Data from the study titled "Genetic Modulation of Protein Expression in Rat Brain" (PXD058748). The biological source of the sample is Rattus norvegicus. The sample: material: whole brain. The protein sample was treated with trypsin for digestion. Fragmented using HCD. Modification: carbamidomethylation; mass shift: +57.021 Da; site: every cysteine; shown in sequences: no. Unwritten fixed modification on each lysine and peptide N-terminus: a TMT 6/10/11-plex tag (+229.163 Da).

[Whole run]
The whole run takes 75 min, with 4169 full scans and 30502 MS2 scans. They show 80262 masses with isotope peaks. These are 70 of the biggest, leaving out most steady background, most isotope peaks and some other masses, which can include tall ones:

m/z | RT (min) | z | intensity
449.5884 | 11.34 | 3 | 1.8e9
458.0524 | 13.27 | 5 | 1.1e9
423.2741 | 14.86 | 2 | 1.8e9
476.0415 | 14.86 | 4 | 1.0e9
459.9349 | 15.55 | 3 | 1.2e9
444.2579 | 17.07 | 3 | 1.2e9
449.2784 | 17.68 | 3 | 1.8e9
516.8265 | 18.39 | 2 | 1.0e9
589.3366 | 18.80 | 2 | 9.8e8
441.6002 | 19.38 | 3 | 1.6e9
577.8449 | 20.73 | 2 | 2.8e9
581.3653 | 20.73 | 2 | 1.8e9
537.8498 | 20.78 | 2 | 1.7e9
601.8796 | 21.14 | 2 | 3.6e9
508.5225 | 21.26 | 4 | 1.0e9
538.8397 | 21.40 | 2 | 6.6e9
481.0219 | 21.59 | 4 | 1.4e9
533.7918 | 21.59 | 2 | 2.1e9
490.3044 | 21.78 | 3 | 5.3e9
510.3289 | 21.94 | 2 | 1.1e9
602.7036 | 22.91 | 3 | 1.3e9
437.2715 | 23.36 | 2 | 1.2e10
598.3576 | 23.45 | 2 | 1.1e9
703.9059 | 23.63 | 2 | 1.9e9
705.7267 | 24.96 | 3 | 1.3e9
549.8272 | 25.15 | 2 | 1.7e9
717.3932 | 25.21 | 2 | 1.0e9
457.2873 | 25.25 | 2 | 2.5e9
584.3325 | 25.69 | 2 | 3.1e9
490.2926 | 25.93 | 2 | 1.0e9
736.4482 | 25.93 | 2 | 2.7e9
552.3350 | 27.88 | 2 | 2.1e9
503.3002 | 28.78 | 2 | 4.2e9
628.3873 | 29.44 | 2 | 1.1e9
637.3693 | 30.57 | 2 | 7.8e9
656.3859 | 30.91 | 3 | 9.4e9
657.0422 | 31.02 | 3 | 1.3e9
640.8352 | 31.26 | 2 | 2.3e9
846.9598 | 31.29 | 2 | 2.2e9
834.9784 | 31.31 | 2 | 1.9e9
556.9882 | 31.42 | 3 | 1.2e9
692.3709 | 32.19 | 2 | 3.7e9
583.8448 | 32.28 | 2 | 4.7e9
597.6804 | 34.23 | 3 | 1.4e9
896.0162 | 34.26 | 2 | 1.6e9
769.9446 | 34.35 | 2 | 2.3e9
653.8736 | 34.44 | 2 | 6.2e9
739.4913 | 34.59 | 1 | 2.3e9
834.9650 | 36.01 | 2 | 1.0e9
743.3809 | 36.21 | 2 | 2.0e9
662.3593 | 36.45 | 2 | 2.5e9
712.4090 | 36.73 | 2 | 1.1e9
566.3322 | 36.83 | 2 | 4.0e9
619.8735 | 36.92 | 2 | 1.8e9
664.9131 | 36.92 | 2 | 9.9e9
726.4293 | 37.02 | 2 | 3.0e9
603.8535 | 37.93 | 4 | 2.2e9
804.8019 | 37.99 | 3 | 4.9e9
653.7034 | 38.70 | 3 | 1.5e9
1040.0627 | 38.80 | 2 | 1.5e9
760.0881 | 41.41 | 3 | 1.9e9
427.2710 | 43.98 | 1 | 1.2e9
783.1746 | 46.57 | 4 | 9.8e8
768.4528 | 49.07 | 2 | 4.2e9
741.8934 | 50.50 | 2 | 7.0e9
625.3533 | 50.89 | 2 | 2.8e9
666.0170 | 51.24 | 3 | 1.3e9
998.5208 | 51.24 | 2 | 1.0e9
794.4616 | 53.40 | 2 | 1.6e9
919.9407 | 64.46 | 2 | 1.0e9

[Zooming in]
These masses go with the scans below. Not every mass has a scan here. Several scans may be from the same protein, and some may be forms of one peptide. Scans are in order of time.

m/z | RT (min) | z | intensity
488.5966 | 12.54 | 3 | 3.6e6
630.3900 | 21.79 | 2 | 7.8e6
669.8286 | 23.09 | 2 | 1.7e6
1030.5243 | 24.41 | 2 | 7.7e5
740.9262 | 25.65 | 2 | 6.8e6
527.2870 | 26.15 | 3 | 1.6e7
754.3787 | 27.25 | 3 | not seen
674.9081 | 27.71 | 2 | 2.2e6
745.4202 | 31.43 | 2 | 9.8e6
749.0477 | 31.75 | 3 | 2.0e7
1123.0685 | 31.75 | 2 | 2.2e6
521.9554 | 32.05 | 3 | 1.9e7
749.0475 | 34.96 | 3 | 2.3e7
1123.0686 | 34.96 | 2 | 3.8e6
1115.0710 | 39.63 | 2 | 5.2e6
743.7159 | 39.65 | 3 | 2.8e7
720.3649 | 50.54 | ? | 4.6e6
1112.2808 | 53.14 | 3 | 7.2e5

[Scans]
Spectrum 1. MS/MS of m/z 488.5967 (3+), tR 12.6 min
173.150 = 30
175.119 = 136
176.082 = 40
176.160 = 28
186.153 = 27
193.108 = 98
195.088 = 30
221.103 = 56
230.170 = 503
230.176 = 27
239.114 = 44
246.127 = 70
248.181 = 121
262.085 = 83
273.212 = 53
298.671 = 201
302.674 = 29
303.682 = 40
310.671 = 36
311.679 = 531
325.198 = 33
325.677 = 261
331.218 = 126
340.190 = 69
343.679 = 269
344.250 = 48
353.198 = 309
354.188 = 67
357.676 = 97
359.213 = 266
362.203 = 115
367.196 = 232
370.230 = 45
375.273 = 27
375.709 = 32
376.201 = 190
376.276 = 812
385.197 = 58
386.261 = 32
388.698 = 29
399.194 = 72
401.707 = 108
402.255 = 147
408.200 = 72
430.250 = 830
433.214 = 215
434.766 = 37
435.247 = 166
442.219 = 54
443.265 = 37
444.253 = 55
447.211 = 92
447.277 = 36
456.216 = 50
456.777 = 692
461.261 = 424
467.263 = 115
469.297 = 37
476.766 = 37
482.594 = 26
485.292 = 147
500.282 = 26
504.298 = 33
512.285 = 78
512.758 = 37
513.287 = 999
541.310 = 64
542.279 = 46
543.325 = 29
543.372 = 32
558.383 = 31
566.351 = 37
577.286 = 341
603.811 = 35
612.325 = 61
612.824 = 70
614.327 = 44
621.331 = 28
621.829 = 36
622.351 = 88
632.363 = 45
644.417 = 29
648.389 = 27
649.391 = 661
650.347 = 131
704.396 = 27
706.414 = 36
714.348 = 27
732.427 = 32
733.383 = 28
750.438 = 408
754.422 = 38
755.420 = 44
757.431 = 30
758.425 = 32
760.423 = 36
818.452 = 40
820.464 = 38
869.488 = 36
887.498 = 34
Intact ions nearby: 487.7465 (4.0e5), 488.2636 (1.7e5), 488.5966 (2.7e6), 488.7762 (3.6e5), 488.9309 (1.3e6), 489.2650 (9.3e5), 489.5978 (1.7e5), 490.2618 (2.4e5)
Fragment annotation: b3-CH4SO 513.287, b2 430.250, y1 376.276, y3 649.391, whole tag 230.170, y4 750.438, b3 577.286, b1 359.213, y5-H2O++ 435.247, a2 402.255, b4-CH4SO 650.347, a1 331.218, parent-CH4SO+++ 467.263, b4++ 357.676, b5++ 408.200, b5-H2O++ 399.194, y5++ 444.253, y3-NH3 632.363, y5-H2O 869.488, y5 887.498, y3++ 325.198, y4-H2O 732.427, b4 714.348, parent-H2O+++ 482.594
Match: EAM[Oxidation]HTCLK, 99%
Protein: Phosphatidylinositol 4,5-bisphosphate 3-kinase catalytic subunit beta isoform (Pik3cb, Q9Z1L0)

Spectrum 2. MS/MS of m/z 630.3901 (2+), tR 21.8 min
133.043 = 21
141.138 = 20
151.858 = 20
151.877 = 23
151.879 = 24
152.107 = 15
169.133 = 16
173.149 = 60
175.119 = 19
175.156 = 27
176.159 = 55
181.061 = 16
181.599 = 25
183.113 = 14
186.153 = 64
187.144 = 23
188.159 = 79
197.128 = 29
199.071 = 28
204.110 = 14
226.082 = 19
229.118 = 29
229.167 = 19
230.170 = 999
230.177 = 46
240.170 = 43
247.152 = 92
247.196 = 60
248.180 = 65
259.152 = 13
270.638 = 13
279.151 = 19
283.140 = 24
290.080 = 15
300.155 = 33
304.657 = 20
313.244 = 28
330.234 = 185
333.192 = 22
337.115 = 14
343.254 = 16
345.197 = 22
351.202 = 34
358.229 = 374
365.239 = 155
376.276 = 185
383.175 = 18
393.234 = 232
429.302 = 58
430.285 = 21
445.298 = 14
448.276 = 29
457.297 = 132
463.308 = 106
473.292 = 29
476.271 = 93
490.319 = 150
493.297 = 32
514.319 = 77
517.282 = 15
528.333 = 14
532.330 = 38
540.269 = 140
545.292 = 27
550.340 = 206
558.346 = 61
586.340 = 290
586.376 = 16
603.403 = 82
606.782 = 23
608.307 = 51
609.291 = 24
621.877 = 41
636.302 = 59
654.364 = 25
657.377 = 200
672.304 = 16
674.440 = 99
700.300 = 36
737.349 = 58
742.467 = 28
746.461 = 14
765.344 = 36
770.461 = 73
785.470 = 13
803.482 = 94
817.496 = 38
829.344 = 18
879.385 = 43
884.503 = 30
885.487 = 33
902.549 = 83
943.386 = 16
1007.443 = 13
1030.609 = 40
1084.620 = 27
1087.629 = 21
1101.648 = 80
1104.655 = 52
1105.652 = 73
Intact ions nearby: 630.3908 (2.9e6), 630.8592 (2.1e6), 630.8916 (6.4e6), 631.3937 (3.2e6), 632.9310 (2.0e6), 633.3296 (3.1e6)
Fragment annotation: whole tag 230.170, b1 358.229, b3 586.340, b4 657.377, a1 330.234, y1 376.276, y2 490.319, b2 457.297, y4 674.440, y5 803.482, y6 902.549, y3 603.403, b5 770.461, a3 558.346, a2 429.302, parent-NH3++ 621.877, internal VEA 300.155, b6 884.503, y2-NH3 473.292, a5 742.467, y3-NH3 586.376, y5-H2O 785.470
Match: QVEALNK, 99%
Protein: Phosphatidylinositol 4,5-bisphosphate 3-kinase catalytic subunit beta isoform (Pik3cb, Q9Z1L0)

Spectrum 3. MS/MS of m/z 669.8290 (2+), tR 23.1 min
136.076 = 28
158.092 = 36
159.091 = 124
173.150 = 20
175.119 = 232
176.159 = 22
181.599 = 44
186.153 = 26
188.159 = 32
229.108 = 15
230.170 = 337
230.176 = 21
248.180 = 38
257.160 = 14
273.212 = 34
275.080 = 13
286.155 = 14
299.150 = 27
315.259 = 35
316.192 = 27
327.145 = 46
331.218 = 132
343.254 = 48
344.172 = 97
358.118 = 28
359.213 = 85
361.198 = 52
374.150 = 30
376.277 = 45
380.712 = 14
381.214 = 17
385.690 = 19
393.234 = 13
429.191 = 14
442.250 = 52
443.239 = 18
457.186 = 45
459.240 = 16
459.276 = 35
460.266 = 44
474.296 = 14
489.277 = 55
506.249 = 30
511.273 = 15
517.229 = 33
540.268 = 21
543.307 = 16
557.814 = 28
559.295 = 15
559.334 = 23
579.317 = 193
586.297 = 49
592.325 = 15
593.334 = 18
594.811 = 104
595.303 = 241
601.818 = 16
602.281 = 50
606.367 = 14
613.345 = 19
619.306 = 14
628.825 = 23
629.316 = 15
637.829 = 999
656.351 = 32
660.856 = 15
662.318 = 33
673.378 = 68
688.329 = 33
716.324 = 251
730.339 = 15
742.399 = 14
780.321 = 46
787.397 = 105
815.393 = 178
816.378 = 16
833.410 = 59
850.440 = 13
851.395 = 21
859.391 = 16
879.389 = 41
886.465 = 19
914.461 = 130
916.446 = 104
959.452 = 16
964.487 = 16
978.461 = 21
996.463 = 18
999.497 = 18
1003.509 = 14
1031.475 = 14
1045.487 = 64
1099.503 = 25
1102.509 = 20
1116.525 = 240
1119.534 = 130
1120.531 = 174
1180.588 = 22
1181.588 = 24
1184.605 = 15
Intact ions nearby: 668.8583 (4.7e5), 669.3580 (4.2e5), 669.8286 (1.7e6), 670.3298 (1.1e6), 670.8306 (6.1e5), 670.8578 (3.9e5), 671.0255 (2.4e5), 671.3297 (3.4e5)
Fragment annotation: parent-CH4SO++ 637.829, whole tag 230.170, b4-CH4SO 716.324, y1 175.119, b5-CH4SO 815.393, a1 331.218, b6-CH4SO 914.461, imm(W) 159.091, y7-CH4SO 916.446, y2-NH3 344.172, b1 359.213, y5 673.378, y6 833.410, y2 361.198, b2-CH4SO 442.250, b3-CH4SO 602.281, b4 780.321, y3 460.266, b5 879.389, y1-NH3 158.092, y5-NH3 656.351, b2 506.249, y4 559.334, a5 851.395, b6 978.461, y3-NH3 443.239, y6-NH3 816.378
Match: EM[Oxidation]CNVVWR, 99%
Protein: Coiled-coil domain containing 85C (Ccdc85c, A0A8I5YBH3)

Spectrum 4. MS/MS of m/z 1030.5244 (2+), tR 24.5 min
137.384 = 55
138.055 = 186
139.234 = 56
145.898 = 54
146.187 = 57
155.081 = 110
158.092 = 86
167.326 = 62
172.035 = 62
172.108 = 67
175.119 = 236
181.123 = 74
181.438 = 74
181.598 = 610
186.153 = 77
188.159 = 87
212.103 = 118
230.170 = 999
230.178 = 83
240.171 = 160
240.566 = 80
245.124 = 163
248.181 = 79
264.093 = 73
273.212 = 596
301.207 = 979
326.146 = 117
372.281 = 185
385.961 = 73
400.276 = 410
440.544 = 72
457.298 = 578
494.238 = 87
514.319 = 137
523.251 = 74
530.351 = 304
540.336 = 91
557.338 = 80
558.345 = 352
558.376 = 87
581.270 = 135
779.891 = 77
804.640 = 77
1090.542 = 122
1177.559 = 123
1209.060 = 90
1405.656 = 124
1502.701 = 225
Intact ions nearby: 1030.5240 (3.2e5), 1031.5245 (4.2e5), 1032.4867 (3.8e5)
Fragment annotation: whole tag 230.170, b1 301.207, a1 273.212, b3 457.298, b2 400.276, b4 558.345, a4 530.351, y1 175.119, y17 1502.701, a2 372.281, y2-NH3 245.124, y5 581.270, y16 1405.656, y13 1177.559, y12 1090.542, internal PGG 212.103, internal PGGN 326.146, internal PG 155.081, b4-H2O 540.336, y4 494.238, y1-NH3 158.092
Match: AVGTPGGNSGGAGPGISTMSR, 99%
Protein: Protein PRRC2A (Prrc2a, Q6MG48)

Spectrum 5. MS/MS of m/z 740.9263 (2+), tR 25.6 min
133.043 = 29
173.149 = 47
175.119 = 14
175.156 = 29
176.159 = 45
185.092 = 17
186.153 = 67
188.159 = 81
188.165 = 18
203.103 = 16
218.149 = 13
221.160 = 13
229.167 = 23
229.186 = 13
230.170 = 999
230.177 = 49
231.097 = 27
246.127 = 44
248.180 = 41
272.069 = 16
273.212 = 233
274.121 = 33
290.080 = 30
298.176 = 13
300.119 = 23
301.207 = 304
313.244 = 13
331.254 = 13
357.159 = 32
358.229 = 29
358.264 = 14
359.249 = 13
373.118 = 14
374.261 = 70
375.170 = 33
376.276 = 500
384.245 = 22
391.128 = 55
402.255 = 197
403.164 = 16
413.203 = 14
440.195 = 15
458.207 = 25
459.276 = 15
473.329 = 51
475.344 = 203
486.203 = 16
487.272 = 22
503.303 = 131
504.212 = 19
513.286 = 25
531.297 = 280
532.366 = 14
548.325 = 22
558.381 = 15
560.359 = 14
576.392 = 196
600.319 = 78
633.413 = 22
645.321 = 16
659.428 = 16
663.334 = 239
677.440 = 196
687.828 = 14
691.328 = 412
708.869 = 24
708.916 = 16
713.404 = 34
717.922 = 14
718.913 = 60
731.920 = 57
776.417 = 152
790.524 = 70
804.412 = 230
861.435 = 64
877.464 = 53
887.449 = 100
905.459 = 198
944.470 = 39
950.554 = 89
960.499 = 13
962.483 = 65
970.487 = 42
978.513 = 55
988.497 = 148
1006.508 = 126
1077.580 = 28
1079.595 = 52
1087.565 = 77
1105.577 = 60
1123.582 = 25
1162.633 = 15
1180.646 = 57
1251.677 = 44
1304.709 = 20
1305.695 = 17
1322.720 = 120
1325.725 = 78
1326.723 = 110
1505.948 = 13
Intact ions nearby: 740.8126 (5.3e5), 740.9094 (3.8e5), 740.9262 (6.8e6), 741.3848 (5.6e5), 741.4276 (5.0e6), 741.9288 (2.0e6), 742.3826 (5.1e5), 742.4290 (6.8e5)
Fragment annotation: whole tag 230.170, y1 376.276, b4 691.328, b1 301.207, b3 531.297, a4 663.334, a1 273.212, b5 804.412, y2 475.344, b6 905.459, b2 402.255, y4 677.440, y3 576.392, a5 776.417, b7-H2O 988.497, a3 503.303, b7 1006.508, b6-H2O 887.449, y6 950.554, b8-H2O 1087.565, y5 790.524, a2 374.261, b8 1105.577, y8 1180.646, parent-H2O++ 731.920, a7 978.513, internal TEC 391.128, a6 877.464, y7 1079.595, internal CL-CO 246.127, internal CL 274.121, internal CLT 375.170, internal CLT-H2O 357.159, internal EC 290.080, imm(C(cam)) 133.043, a8 1077.580, internal TE 231.097, b3-H2O 513.286, b2-H2O 384.245, internal TECL 504.212, internal TT-H2O 185.092, internal ECL 403.164, internal EC-H2O 272.069, y4-H2O 659.428, internal TT 203.103, y8-H2O 1162.633, y3-H2O 558.381, internal TEC-H2O 373.118, y1-H2O 358.264, y1-NH3 359.249
Match: ATECLTTVK, 99%
Protein: ERCC excision repair 1, endonuclease non-catalytic subunit (Ercc1, A0ABK0LQQ1)

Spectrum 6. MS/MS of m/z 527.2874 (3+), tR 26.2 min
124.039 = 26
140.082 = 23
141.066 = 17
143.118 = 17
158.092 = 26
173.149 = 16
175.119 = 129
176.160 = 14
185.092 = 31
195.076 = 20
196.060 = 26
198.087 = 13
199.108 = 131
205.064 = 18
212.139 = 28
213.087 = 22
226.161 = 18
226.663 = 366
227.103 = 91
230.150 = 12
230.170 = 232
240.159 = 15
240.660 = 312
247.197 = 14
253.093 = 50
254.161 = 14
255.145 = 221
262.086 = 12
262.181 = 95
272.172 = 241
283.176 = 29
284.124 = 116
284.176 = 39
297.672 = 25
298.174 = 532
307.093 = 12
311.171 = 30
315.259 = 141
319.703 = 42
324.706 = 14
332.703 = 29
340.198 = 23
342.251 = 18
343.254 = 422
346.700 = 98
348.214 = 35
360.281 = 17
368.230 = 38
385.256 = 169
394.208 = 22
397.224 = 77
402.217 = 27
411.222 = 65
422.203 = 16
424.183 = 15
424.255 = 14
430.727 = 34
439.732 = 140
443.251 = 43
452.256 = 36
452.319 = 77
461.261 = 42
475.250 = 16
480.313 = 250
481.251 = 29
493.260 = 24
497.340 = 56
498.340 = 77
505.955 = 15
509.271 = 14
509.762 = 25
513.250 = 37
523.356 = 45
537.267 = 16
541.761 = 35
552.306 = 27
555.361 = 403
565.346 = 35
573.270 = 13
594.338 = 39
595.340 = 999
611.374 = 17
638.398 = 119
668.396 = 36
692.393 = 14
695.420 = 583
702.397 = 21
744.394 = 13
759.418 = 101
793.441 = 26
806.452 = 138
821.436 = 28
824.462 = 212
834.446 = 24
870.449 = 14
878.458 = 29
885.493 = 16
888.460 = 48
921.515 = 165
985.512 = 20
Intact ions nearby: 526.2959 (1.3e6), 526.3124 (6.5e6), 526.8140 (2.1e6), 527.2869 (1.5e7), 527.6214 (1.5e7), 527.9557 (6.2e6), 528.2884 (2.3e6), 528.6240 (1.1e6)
Fragment annotation: b3 595.340, y7-CH4SO 695.420, b3++ 298.174, b1 343.254, y5 555.361, b2++ 240.660, b2 480.313, y2 272.172, whole tag 230.170, y2-NH3 255.145, y8-CH4SO 824.462, y3 385.256, y9-CH4SO 921.515, a1 315.259, b6++ 439.732, internal PE-CO 199.108, y1 175.119, y6-CH4SO 638.398, internal PEG 284.124, y7 759.418, b4++ 346.700, internal PE 227.103, a2 452.319, y4 498.340, b5++ 411.222, internal HD 253.093, y8 888.460, y9-CH4SO++ 461.261, y3-NH3 368.230, b7++ 513.250, b8++ 541.761, b6-H2O++ 430.727, internal DP-CO 185.092, b6 878.458, b5 821.436, b5-H2O++ 402.217, a5 793.441, y1-NH3 158.092, y9++ 493.260, internal DP 213.087, y6 702.397, y9 985.512, internal GM[Oxidation] 205.064, parent-CH4SO+++ 505.955, y8-H2O 870.449, b4 692.393, y2-H2O 254.161, internal GM[Oxidation]G 262.086
Match: LHDPEGM[Oxidation]GIIPR, 99%
Protein: Kinesin-1 heavy chain (Kif5b, Q2PQA9)

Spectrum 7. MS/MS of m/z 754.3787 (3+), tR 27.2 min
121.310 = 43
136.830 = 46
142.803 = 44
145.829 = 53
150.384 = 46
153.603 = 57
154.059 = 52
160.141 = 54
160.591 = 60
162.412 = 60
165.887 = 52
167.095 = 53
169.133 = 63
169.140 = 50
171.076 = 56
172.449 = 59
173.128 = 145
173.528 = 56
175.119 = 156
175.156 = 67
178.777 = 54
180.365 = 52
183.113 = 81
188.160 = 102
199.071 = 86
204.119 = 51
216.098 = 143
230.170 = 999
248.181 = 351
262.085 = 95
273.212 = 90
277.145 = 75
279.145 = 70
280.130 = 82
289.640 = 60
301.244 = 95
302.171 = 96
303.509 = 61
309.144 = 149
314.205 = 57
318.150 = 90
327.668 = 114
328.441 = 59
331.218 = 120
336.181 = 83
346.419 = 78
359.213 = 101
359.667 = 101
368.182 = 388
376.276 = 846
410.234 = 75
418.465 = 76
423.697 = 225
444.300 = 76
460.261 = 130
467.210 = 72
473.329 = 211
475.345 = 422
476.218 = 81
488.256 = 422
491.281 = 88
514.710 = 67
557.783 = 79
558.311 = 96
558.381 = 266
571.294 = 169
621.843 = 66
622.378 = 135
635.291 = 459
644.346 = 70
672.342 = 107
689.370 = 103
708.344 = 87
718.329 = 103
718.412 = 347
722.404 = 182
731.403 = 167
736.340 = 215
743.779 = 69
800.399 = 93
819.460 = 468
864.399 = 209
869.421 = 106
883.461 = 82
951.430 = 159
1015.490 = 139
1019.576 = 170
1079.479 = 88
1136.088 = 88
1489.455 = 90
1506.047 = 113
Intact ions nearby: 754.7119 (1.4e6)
Fragment annotation: whole tag 230.170, y1 376.276, y5-CH4SO 819.460, b3 635.291, y2 475.345, b2 488.256, y4-CH4SO 718.412, y3-CH4SO 558.381, b4 736.340, b5 864.399, y7-CH4SO 1019.576, b3-CH4SO 571.294, b6 951.430, b7-CH4SO 1015.490, y3 622.378, a2 460.261, a1 331.218, b4-CH4SO 672.342, b4-H2O 718.329, b1 359.213, internal SIT 302.171, b5-CH4SO 800.399, b7 1079.479, a4 708.344, y5 883.461
Match: EEM[Oxidation]TQSQVSITCM[Oxidation]VK, 99%
Protein: LOC367586 protein (LOC367586, Q5BJZ2)

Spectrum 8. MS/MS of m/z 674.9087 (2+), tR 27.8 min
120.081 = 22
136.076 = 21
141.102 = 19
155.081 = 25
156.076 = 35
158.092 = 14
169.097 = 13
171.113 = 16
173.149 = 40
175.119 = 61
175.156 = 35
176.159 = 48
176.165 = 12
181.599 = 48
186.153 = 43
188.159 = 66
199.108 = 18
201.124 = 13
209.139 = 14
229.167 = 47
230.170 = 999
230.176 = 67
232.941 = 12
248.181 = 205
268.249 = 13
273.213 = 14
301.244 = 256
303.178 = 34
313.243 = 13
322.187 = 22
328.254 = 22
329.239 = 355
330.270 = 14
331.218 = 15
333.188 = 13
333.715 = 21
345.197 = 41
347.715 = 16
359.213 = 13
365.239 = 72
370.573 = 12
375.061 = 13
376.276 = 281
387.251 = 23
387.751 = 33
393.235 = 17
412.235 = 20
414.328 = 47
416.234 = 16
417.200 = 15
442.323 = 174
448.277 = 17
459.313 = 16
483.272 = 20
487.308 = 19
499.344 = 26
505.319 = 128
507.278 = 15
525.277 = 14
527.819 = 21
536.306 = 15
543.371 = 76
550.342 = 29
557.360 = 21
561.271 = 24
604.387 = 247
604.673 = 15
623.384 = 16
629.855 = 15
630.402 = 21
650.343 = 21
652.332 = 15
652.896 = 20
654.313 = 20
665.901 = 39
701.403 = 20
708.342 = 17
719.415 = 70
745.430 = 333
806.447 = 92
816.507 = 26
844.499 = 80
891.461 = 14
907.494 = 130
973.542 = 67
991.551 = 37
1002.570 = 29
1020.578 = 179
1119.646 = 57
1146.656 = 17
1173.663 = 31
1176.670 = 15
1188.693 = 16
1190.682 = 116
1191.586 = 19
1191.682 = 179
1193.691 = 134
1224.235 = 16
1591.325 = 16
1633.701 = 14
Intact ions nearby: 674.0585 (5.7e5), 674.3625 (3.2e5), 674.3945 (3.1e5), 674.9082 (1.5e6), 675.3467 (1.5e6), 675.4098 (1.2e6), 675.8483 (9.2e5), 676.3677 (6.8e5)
Fragment annotation: whole tag 230.170, b1 329.239, b5 745.430, y1 376.276, a1 301.244, y3 604.387, y7 1020.578, b2 442.323, y6 907.494, y2 505.319, y5 806.447, b6 844.499, b3 543.371, y4 719.415, b7 973.542, a2 414.328, parent-H2O++ 665.901, y7-H2O 1002.570, a6 816.507, b4 630.402, y4-H2O 701.403, y2-H2O 487.308, internal LTSD 417.200
Match: VLTSDVEK, 99%
Protein: Malic enzyme (Me3, A0A0G2K4C6)

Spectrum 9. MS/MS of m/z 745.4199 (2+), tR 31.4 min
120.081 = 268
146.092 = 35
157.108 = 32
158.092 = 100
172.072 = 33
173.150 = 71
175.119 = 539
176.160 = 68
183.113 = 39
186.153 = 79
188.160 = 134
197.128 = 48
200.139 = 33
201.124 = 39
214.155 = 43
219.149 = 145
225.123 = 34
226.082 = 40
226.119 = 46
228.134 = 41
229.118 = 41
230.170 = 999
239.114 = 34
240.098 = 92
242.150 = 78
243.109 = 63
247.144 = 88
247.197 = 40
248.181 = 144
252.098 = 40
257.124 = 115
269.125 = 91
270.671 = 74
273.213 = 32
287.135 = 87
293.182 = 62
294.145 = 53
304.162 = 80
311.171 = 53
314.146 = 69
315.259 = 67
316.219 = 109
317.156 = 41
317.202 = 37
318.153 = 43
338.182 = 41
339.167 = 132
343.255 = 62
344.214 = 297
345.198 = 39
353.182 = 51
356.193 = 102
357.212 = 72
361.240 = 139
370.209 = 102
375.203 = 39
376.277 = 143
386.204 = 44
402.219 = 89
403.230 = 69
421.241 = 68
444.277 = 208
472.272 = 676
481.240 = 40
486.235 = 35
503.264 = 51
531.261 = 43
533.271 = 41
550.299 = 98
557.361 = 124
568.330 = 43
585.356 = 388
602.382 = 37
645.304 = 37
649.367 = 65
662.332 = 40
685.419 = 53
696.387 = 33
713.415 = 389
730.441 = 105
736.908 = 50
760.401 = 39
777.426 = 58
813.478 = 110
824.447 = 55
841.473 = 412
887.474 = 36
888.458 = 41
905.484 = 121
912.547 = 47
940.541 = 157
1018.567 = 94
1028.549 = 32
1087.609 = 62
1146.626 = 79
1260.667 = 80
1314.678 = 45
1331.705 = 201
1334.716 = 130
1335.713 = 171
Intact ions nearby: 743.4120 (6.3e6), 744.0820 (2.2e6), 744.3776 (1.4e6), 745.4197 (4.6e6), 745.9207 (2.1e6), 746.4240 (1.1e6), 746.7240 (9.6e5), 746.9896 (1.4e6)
Fragment annotation: whole tag 230.170, b2 472.272, y1 175.119, b5 841.473, b4 713.415, b3 585.356, b1 344.214, imm(F) 120.081, a2 444.277, b6 940.541, internal VF-CO 219.149, a3 557.361, y7 905.484, internal QQ 257.124, a5 813.478, a1 316.219, internal QQV 356.193, internal QIQ 370.209, y1-NH3 158.092, y4 550.299, y8 1018.567, internal VF 247.144, y2-NH3 287.135, y2 304.162, y9 1146.626, internal QI 242.150, y3 403.230, y5 649.367, b7 1087.609, y6 777.426, b5-NH3 824.447, a4 685.419, internal QQVF 503.264, parent-NH3++ 736.908, a6 912.547, y3-NH3 386.204, internal QI-CO 214.155, b3-NH3 568.330, internal QV 228.134, y7-NH3 888.458, internal VE 229.118, y4-NH3 533.271, internal QVF 375.203, y6-NH3 760.401, internal VE-CO 201.124, y7-H2O 887.474, b4-NH3 696.387, internal QV-CO 200.139, y1-H2O 157.108
Match: NQIQQVFVER, 99%
Protein: non-specific serine/threonine protein kinase (Mast3, A0A8I6A5R8)

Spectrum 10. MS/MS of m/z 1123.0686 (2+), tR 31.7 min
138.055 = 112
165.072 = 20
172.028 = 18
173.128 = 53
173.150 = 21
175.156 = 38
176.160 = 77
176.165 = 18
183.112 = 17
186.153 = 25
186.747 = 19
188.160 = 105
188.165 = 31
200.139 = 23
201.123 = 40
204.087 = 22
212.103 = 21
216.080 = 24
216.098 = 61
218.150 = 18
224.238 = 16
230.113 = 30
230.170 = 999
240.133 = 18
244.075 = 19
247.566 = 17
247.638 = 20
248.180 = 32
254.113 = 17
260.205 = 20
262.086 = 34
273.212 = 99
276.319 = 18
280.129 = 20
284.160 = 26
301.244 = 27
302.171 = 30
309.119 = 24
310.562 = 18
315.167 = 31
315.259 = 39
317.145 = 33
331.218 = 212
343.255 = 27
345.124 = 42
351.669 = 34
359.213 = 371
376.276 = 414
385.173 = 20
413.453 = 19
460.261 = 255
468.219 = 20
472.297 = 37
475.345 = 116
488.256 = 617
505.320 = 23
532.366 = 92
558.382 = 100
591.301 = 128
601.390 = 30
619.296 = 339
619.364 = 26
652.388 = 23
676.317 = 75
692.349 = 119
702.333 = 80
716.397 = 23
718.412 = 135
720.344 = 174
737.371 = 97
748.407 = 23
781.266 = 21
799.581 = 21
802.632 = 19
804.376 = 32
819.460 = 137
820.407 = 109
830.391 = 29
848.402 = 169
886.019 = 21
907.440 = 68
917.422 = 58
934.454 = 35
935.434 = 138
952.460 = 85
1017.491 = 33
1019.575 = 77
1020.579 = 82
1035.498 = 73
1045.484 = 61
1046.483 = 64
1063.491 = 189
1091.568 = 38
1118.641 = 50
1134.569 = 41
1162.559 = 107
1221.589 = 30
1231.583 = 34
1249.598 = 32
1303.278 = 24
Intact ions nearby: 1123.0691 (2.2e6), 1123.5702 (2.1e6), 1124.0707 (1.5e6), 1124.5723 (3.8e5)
Compared with scan 7, this peptide measures about 15.99 Da lighter. Recurring here: that scan's b1, b2, y1 and y2. Shifted by that mass: scan 7's b3 to 619.296, b4 to 720.344, b5 to 848.402, b6 to 935.434, b7 to 1063.491.
Fragment annotation: whole tag 230.170, b2 488.256, y1 376.276, b1 359.213, b3 619.296, a2 460.261, a1 331.218, b7 1063.491, b4 720.344, b5 848.402, b6 935.434, y5-CH4SO 819.460, y4-CH4SO 718.412, a3 591.301, a4 692.349, y2 475.345, a5 820.407, b8 1162.559, y3-CH4SO 558.382, y7-CH4SO isotope 1020.579, b4-H2O 702.333, y7-CH4SO 1019.575, a7 1035.498, a6 907.440, b7-H2O isotope 1046.483, internal QS 216.098, b7-H2O 1045.484, b6-H2O 917.422, internal SI-CO 173.128, y8-CH4SO 1118.641, a8 1134.569, internal SI 201.123, internal TC 262.086, b9-H2O 1231.583, internal TQS 317.145, b9 1249.598, internal SQV 315.167, internal TQ 230.113, internal SIT 302.171, b5-H2O 830.391, internal SIT-H2O 284.160, internal TQ-H2O 212.103, internal TC-H2O 244.075, internal SI-H2O 183.112
Match: EEMTQSQVSITCM[Oxidation]VK, 99%
Protein: LOC367586 protein (LOC367586, Q5BJZ2)

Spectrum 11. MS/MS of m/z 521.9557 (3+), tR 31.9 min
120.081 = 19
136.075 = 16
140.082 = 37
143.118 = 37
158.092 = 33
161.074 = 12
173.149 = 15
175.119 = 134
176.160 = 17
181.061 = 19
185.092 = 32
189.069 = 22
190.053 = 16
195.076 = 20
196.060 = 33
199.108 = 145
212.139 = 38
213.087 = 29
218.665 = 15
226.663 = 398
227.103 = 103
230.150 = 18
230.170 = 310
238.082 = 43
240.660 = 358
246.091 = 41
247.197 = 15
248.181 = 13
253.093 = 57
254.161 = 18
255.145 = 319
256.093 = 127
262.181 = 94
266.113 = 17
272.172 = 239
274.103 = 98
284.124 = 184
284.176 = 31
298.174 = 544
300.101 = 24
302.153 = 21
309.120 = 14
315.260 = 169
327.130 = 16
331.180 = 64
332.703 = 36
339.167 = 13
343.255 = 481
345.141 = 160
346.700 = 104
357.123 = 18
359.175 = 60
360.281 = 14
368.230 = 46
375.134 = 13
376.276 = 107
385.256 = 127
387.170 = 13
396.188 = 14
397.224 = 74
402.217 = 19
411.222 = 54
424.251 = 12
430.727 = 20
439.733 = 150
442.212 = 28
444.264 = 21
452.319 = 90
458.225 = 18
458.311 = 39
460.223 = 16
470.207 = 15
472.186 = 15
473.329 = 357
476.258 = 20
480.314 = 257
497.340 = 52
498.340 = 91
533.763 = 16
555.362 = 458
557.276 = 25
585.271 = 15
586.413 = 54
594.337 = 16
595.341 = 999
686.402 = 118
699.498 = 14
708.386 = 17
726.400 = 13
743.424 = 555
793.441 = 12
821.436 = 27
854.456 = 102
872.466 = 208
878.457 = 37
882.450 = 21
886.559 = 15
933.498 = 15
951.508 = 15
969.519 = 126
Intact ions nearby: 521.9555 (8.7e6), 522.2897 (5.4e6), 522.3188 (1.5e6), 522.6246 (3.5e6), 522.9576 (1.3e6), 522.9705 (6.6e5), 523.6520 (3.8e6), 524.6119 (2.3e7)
Against scan 6, the neutral mass is about 16.00 Da lighter. The peaks in common include that scan's b5++, b6, b6++, y1, y2, y3, y4 and y5. Moved by the same mass, divided by the ion's charge: scan 6's b8++ to 533.763, y6 to 686.402, y7 to 743.424, y8 to 872.466, y9 to 969.519.
Fragment annotation: b3 595.341, y7 743.424, b3++ 298.174, b1 343.255, y5 555.362, b2++ 240.660, y2-NH3 255.145, whole tag 230.170, b2 480.314, y2 272.172, y8 872.466, internal PEG 284.124, a1 315.260, b6++ 439.733, internal PE-CO 199.108, y1 175.119, y3 385.256, y9 969.519, y6 686.402, b4++ 346.700, internal PE 227.103, y8-H2O 854.456, y4 498.340, a2 452.319, internal GMGI 359.175, internal HD 253.093, b5++ 411.222, y3-NH3 368.230, internal GMG 246.091, b6 878.457, y1-NH3 158.092, internal DP-CO 185.092, internal DP 213.087, b5 821.436, internal GM 189.069, internal MGI 302.153, b6-H2O++ 430.727, y9-H2O++ 476.258, b5-H2O++ 402.217, y2-H2O 254.161, internal PEG-H2O 266.113, b8++ 533.763, internal PEGMGI 585.271, y9-H2O 951.508, internal PEGMG 472.186, y7-NH3 726.400, internal EGMG 375.134, a5 793.441, internal GM-CO 161.074
Match: LHDPEGMGIIPR, 99%
Protein: Kinesin-1 heavy chain (Kif5b, Q2PQA9)

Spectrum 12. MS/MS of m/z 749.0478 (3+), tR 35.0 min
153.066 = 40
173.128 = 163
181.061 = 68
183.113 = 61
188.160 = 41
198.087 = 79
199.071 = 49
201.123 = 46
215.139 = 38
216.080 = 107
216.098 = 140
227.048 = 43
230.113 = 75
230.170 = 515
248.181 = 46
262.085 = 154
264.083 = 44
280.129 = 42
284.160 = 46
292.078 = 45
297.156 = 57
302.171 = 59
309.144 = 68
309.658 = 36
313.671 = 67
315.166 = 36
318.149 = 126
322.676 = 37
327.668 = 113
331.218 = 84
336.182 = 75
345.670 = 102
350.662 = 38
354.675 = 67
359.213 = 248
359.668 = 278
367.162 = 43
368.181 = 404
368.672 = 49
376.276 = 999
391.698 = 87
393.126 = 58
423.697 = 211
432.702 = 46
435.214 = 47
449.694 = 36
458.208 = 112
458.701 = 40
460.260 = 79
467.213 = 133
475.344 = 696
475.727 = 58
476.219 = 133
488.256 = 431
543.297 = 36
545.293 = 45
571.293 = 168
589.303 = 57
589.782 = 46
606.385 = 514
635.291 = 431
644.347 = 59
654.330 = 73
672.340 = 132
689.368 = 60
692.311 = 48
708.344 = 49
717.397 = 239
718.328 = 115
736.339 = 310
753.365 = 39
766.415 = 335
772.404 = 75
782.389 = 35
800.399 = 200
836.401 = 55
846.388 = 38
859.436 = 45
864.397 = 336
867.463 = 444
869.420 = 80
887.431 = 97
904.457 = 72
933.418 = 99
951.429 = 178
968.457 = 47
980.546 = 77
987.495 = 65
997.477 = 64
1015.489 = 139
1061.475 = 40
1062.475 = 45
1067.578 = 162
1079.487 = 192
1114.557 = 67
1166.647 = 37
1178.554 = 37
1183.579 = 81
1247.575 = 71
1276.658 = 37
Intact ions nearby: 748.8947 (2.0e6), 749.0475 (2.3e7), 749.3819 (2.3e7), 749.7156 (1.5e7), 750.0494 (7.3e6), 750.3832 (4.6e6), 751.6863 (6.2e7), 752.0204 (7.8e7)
The same neutral mass as scan 10, in a different charge state, but 3 min later. A modification may sit on another residue here, which would move the fragments between the two sites. The peaks in common include that scan's b1, b2, y1 and y2.
Fragment annotation: y1 376.276, y2 475.344, whole tag 230.170, y3 606.385, y5 867.463, b3 635.291, b2 488.256, b5 864.397, y4 766.415, b4 736.339, b1 359.213, b5-CH4SO 800.399, b7 1079.487, b6 951.429, b3-CH4SO 571.293, internal SI-CO 173.128, y7 1067.578, internal TC 262.085, internal QS 216.098, b7-CH4SO 1015.489, b4-CH4SO 672.340, b4-H2O 718.328, b6-H2O 933.418, b6-CH4SO 887.431, a1 331.218, internal QS-H2O 198.087, a2 460.260, y6 980.546, internal TQ 230.113, b9-H2O 1247.575, b8-CH4SO 1114.557, internal SI-H2O 183.113, internal SIT 302.171, internal TCM 393.126, internal SQV-H2O 297.156, a5 836.401, a4 708.344, internal SI 201.123, internal SIT-H2O 284.160, internal CM 292.078, b7-H2O isotope 1062.475, internal CM-CO 264.083, b7-H2O 1061.475, internal IT 215.139, b5-H2O 846.388, y8 1166.647, b8 1178.554, internal SQV 315.166
Match: EEM[Oxidation]TQSQVSITCMVK, 99%
Protein: LOC367586 protein (LOC367586, Q5BJZ2)

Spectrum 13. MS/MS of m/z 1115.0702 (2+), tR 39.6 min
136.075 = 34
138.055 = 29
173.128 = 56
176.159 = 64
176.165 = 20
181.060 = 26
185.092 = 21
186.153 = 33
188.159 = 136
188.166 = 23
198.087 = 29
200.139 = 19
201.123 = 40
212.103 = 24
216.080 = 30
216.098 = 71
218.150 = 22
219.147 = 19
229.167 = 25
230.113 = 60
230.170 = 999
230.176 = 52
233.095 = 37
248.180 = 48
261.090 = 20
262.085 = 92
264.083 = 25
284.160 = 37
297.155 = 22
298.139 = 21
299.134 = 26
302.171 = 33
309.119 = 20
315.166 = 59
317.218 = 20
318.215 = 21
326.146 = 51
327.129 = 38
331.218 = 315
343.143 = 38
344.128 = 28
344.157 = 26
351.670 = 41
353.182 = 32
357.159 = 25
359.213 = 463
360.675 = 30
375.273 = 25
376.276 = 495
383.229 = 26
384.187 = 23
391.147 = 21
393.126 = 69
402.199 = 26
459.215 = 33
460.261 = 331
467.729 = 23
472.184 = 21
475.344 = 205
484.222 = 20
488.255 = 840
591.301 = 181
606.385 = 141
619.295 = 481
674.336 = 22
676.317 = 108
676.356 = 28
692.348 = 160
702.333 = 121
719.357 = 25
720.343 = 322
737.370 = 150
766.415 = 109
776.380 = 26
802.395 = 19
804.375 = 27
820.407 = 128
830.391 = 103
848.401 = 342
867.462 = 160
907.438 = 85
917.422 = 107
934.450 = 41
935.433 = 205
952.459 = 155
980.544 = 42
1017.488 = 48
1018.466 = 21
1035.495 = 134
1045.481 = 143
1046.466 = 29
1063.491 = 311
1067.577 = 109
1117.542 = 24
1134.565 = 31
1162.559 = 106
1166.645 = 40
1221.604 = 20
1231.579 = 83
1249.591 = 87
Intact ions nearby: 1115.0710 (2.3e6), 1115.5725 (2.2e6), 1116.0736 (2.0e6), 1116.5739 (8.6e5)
Compared with scan 12, the neutral mass is about 16.00 Da lighter. Shared peaks include scan 12's y1, y2, y3, y4, y5, y6, y7 and y8. Shifted by that mass: that scan's b3 to 619.295, b4 to 720.343, b5 to 848.401, b6 to 935.433, b7 to 1063.491.
Fragment annotation: whole tag 230.170, b2 488.255, y1 376.276, b3 619.295, b1 359.213, b5 848.401, a2 460.261, b4 720.343, a1 331.218, b7 1063.491, b6 935.433, y2 475.344, a3 591.301, a4 692.348, y5 867.462, b7-H2O 1045.481, y3 606.385, a7 1035.495, a5 820.407, b4-H2O 702.333, y4 766.415, y7 1067.577, b6-H2O 917.422, b8 1162.559, b5-H2O 830.391, internal TC 262.085, b9 1249.591, a6 907.438, b9-H2O 1231.579, internal QS 216.098, internal TCM 393.126, internal TQ 230.113, internal SQV 315.166, internal SI-CO 173.128, internal QSQ-H2O 326.146, y6 980.544, y8 1166.645, internal SI 201.123, internal MT 233.095, internal SIT-H2O 284.160, internal SIT 302.171, a8 1134.565, b7-NH3 1046.466, internal QS-H2O 198.087, internal SQVS 402.199, internal QSQ 344.157, internal TQ-H2O 212.103, internal SQV-H2O 297.155, internal CMV 391.147, a9 1221.604, internal EM 261.090
Match: EEMTQSQVSITCMVK, 99%
Protein: LOC367586 protein (LOC367586, Q5BJZ2)

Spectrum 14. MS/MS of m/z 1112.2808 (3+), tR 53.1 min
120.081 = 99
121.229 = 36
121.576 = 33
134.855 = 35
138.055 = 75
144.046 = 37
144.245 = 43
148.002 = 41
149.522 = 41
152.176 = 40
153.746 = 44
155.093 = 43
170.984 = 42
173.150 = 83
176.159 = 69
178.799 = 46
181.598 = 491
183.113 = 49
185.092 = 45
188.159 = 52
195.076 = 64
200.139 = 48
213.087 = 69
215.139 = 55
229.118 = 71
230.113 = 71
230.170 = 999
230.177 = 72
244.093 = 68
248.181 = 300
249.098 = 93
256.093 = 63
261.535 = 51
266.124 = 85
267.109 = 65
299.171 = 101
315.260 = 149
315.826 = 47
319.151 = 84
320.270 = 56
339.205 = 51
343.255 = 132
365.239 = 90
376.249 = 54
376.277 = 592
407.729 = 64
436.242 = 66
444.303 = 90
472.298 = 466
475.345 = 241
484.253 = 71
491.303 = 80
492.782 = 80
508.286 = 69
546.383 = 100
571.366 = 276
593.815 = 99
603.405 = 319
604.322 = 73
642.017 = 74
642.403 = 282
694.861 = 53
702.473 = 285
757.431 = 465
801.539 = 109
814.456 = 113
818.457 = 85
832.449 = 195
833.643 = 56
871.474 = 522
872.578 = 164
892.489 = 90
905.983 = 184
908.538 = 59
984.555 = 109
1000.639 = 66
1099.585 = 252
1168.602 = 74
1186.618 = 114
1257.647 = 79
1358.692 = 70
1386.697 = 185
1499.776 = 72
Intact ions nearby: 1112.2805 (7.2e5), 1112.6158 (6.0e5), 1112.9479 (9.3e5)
Fragment annotation: whole tag 230.170, y1 376.277, b7 871.474, b2 472.298, b5 757.431, y4 603.405, y5 702.473, b4 642.403, b3 571.366, b9 1099.585, y2 475.345, b12 1386.697, y7 872.578, a1 315.260, b1 343.255, b10 1186.618, b6 814.456, b8 984.555, y6 801.539, internal QLG 299.171, y3 546.383, internal EH-H2O 249.098, a2 444.303, internal HQ 266.124, b11 1257.647, b10-H2O 1168.602, b13 1499.776, internal TQ 230.113, internal EV 229.118, internal ADG 244.093, y8 1000.639, internal EH 267.109
Match: LEVADGGLDSAELATQLGVEHQAVVGAVK, 99%
Protein: Phenylalanine--tRNA ligase alpha subunit (Farsa, Q505J8)

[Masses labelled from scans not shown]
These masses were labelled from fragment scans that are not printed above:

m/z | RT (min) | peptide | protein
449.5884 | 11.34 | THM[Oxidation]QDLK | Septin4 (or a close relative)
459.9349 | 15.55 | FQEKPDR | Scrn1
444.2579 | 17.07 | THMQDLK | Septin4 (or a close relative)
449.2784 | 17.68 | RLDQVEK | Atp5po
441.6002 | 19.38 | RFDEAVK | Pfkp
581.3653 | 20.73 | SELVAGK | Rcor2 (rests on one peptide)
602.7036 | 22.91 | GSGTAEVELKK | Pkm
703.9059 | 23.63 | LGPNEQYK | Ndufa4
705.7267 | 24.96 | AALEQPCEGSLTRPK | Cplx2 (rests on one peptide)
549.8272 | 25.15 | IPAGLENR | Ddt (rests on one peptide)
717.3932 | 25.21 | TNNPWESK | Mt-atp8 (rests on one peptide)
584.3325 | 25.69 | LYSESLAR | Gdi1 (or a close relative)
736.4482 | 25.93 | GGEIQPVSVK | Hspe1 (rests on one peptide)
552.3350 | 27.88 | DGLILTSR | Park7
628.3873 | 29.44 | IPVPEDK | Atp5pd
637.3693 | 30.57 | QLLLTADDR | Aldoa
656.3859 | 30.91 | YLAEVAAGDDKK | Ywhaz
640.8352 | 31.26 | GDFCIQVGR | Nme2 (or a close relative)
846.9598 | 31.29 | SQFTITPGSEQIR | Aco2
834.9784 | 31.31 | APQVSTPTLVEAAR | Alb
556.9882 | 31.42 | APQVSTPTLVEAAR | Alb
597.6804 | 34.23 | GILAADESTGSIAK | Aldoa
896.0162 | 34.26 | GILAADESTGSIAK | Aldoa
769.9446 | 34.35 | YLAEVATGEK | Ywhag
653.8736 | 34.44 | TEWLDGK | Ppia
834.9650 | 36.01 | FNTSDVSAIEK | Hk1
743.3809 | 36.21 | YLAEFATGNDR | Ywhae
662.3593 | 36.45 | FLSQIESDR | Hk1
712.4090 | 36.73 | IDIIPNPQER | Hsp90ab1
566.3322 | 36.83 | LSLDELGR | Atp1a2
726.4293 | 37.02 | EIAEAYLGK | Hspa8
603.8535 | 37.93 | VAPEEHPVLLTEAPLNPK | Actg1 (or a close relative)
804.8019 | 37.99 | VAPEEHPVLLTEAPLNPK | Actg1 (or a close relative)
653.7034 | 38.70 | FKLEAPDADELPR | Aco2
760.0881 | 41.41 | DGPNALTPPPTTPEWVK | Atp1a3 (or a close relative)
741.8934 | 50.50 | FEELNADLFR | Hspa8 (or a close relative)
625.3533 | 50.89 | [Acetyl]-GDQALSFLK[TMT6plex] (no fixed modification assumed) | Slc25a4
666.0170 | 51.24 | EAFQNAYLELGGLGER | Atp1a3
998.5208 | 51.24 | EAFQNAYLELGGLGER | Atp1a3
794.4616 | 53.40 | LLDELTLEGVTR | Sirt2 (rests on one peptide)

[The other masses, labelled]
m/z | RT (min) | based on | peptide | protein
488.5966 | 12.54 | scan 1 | EAM[Oxidation]HTCLK | Pik3cb
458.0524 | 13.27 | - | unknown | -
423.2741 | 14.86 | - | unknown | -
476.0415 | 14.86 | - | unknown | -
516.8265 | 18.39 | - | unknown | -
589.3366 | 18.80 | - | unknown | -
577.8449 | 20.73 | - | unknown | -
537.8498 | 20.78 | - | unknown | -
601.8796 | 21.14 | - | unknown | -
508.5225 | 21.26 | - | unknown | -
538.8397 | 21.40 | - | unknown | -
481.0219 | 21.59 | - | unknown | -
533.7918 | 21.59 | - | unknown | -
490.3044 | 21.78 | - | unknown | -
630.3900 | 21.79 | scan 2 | QVEALNK | Pik3cb
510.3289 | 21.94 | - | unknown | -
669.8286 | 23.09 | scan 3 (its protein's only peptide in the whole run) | EM[Oxidation]CNVVWR | Ccdc85c (rests on one peptide)
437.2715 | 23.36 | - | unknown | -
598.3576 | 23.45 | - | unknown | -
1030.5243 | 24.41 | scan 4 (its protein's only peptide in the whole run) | AVGTPGGNSGGAGPGISTMSR | Prrc2a (rests on one peptide)
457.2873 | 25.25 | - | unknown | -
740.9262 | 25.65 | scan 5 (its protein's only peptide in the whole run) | ATECLTTVK | Ercc1 (rests on one peptide)
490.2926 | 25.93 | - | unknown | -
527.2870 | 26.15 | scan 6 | LHDPEGM[Oxidation]GIIPR | Kif5b
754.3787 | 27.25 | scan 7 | EEM[Oxidation]TQSQVSITCM[Oxidation]VK | LOC367586 protein (Q5BJZ2)
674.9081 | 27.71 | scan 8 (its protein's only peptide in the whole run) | VLTSDVEK | Me3 (rests on one peptide)
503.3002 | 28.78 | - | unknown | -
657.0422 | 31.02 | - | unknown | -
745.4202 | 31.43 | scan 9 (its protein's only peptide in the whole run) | NQIQQVFVER | Mast3 (rests on one peptide)
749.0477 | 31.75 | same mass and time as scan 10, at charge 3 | EEMTQSQVSITCM[Oxidation]VK | LOC367586 protein (Q5BJZ2)
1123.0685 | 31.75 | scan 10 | EEMTQSQVSITCM[Oxidation]VK | LOC367586 protein (Q5BJZ2)
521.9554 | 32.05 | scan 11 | LHDPEGMGIIPR | Kif5b
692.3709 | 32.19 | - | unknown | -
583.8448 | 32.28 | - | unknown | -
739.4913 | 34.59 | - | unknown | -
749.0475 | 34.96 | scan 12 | EEM[Oxidation]TQSQVSITCMVK | LOC367586 protein (Q5BJZ2)
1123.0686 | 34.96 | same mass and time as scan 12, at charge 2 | EEM[Oxidation]TQSQVSITCMVK | LOC367586 protein (Q5BJZ2)
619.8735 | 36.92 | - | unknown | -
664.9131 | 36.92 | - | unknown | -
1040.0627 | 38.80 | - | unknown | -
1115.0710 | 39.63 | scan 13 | EEMTQSQVSITCMVK | LOC367586 protein (Q5BJZ2)
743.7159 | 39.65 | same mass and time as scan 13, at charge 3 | EEMTQSQVSITCMVK | LOC367586 protein (Q5BJZ2)
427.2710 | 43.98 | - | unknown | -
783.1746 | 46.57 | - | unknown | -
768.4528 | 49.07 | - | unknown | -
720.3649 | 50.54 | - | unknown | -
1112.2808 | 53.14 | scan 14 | LEVADGGLDSAELATQLGVEHQAVVGAVK | Farsa
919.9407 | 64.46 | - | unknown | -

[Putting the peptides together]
- Scans 1 and 2: 2 peptides of Phosphatidylinositol 4,5-bisphosphate 3-kinase catalytic subunit beta isoform (Pik3cb, Q9Z1L0). These scans cover residues 712-718 and 740-747 of its 1070 residues.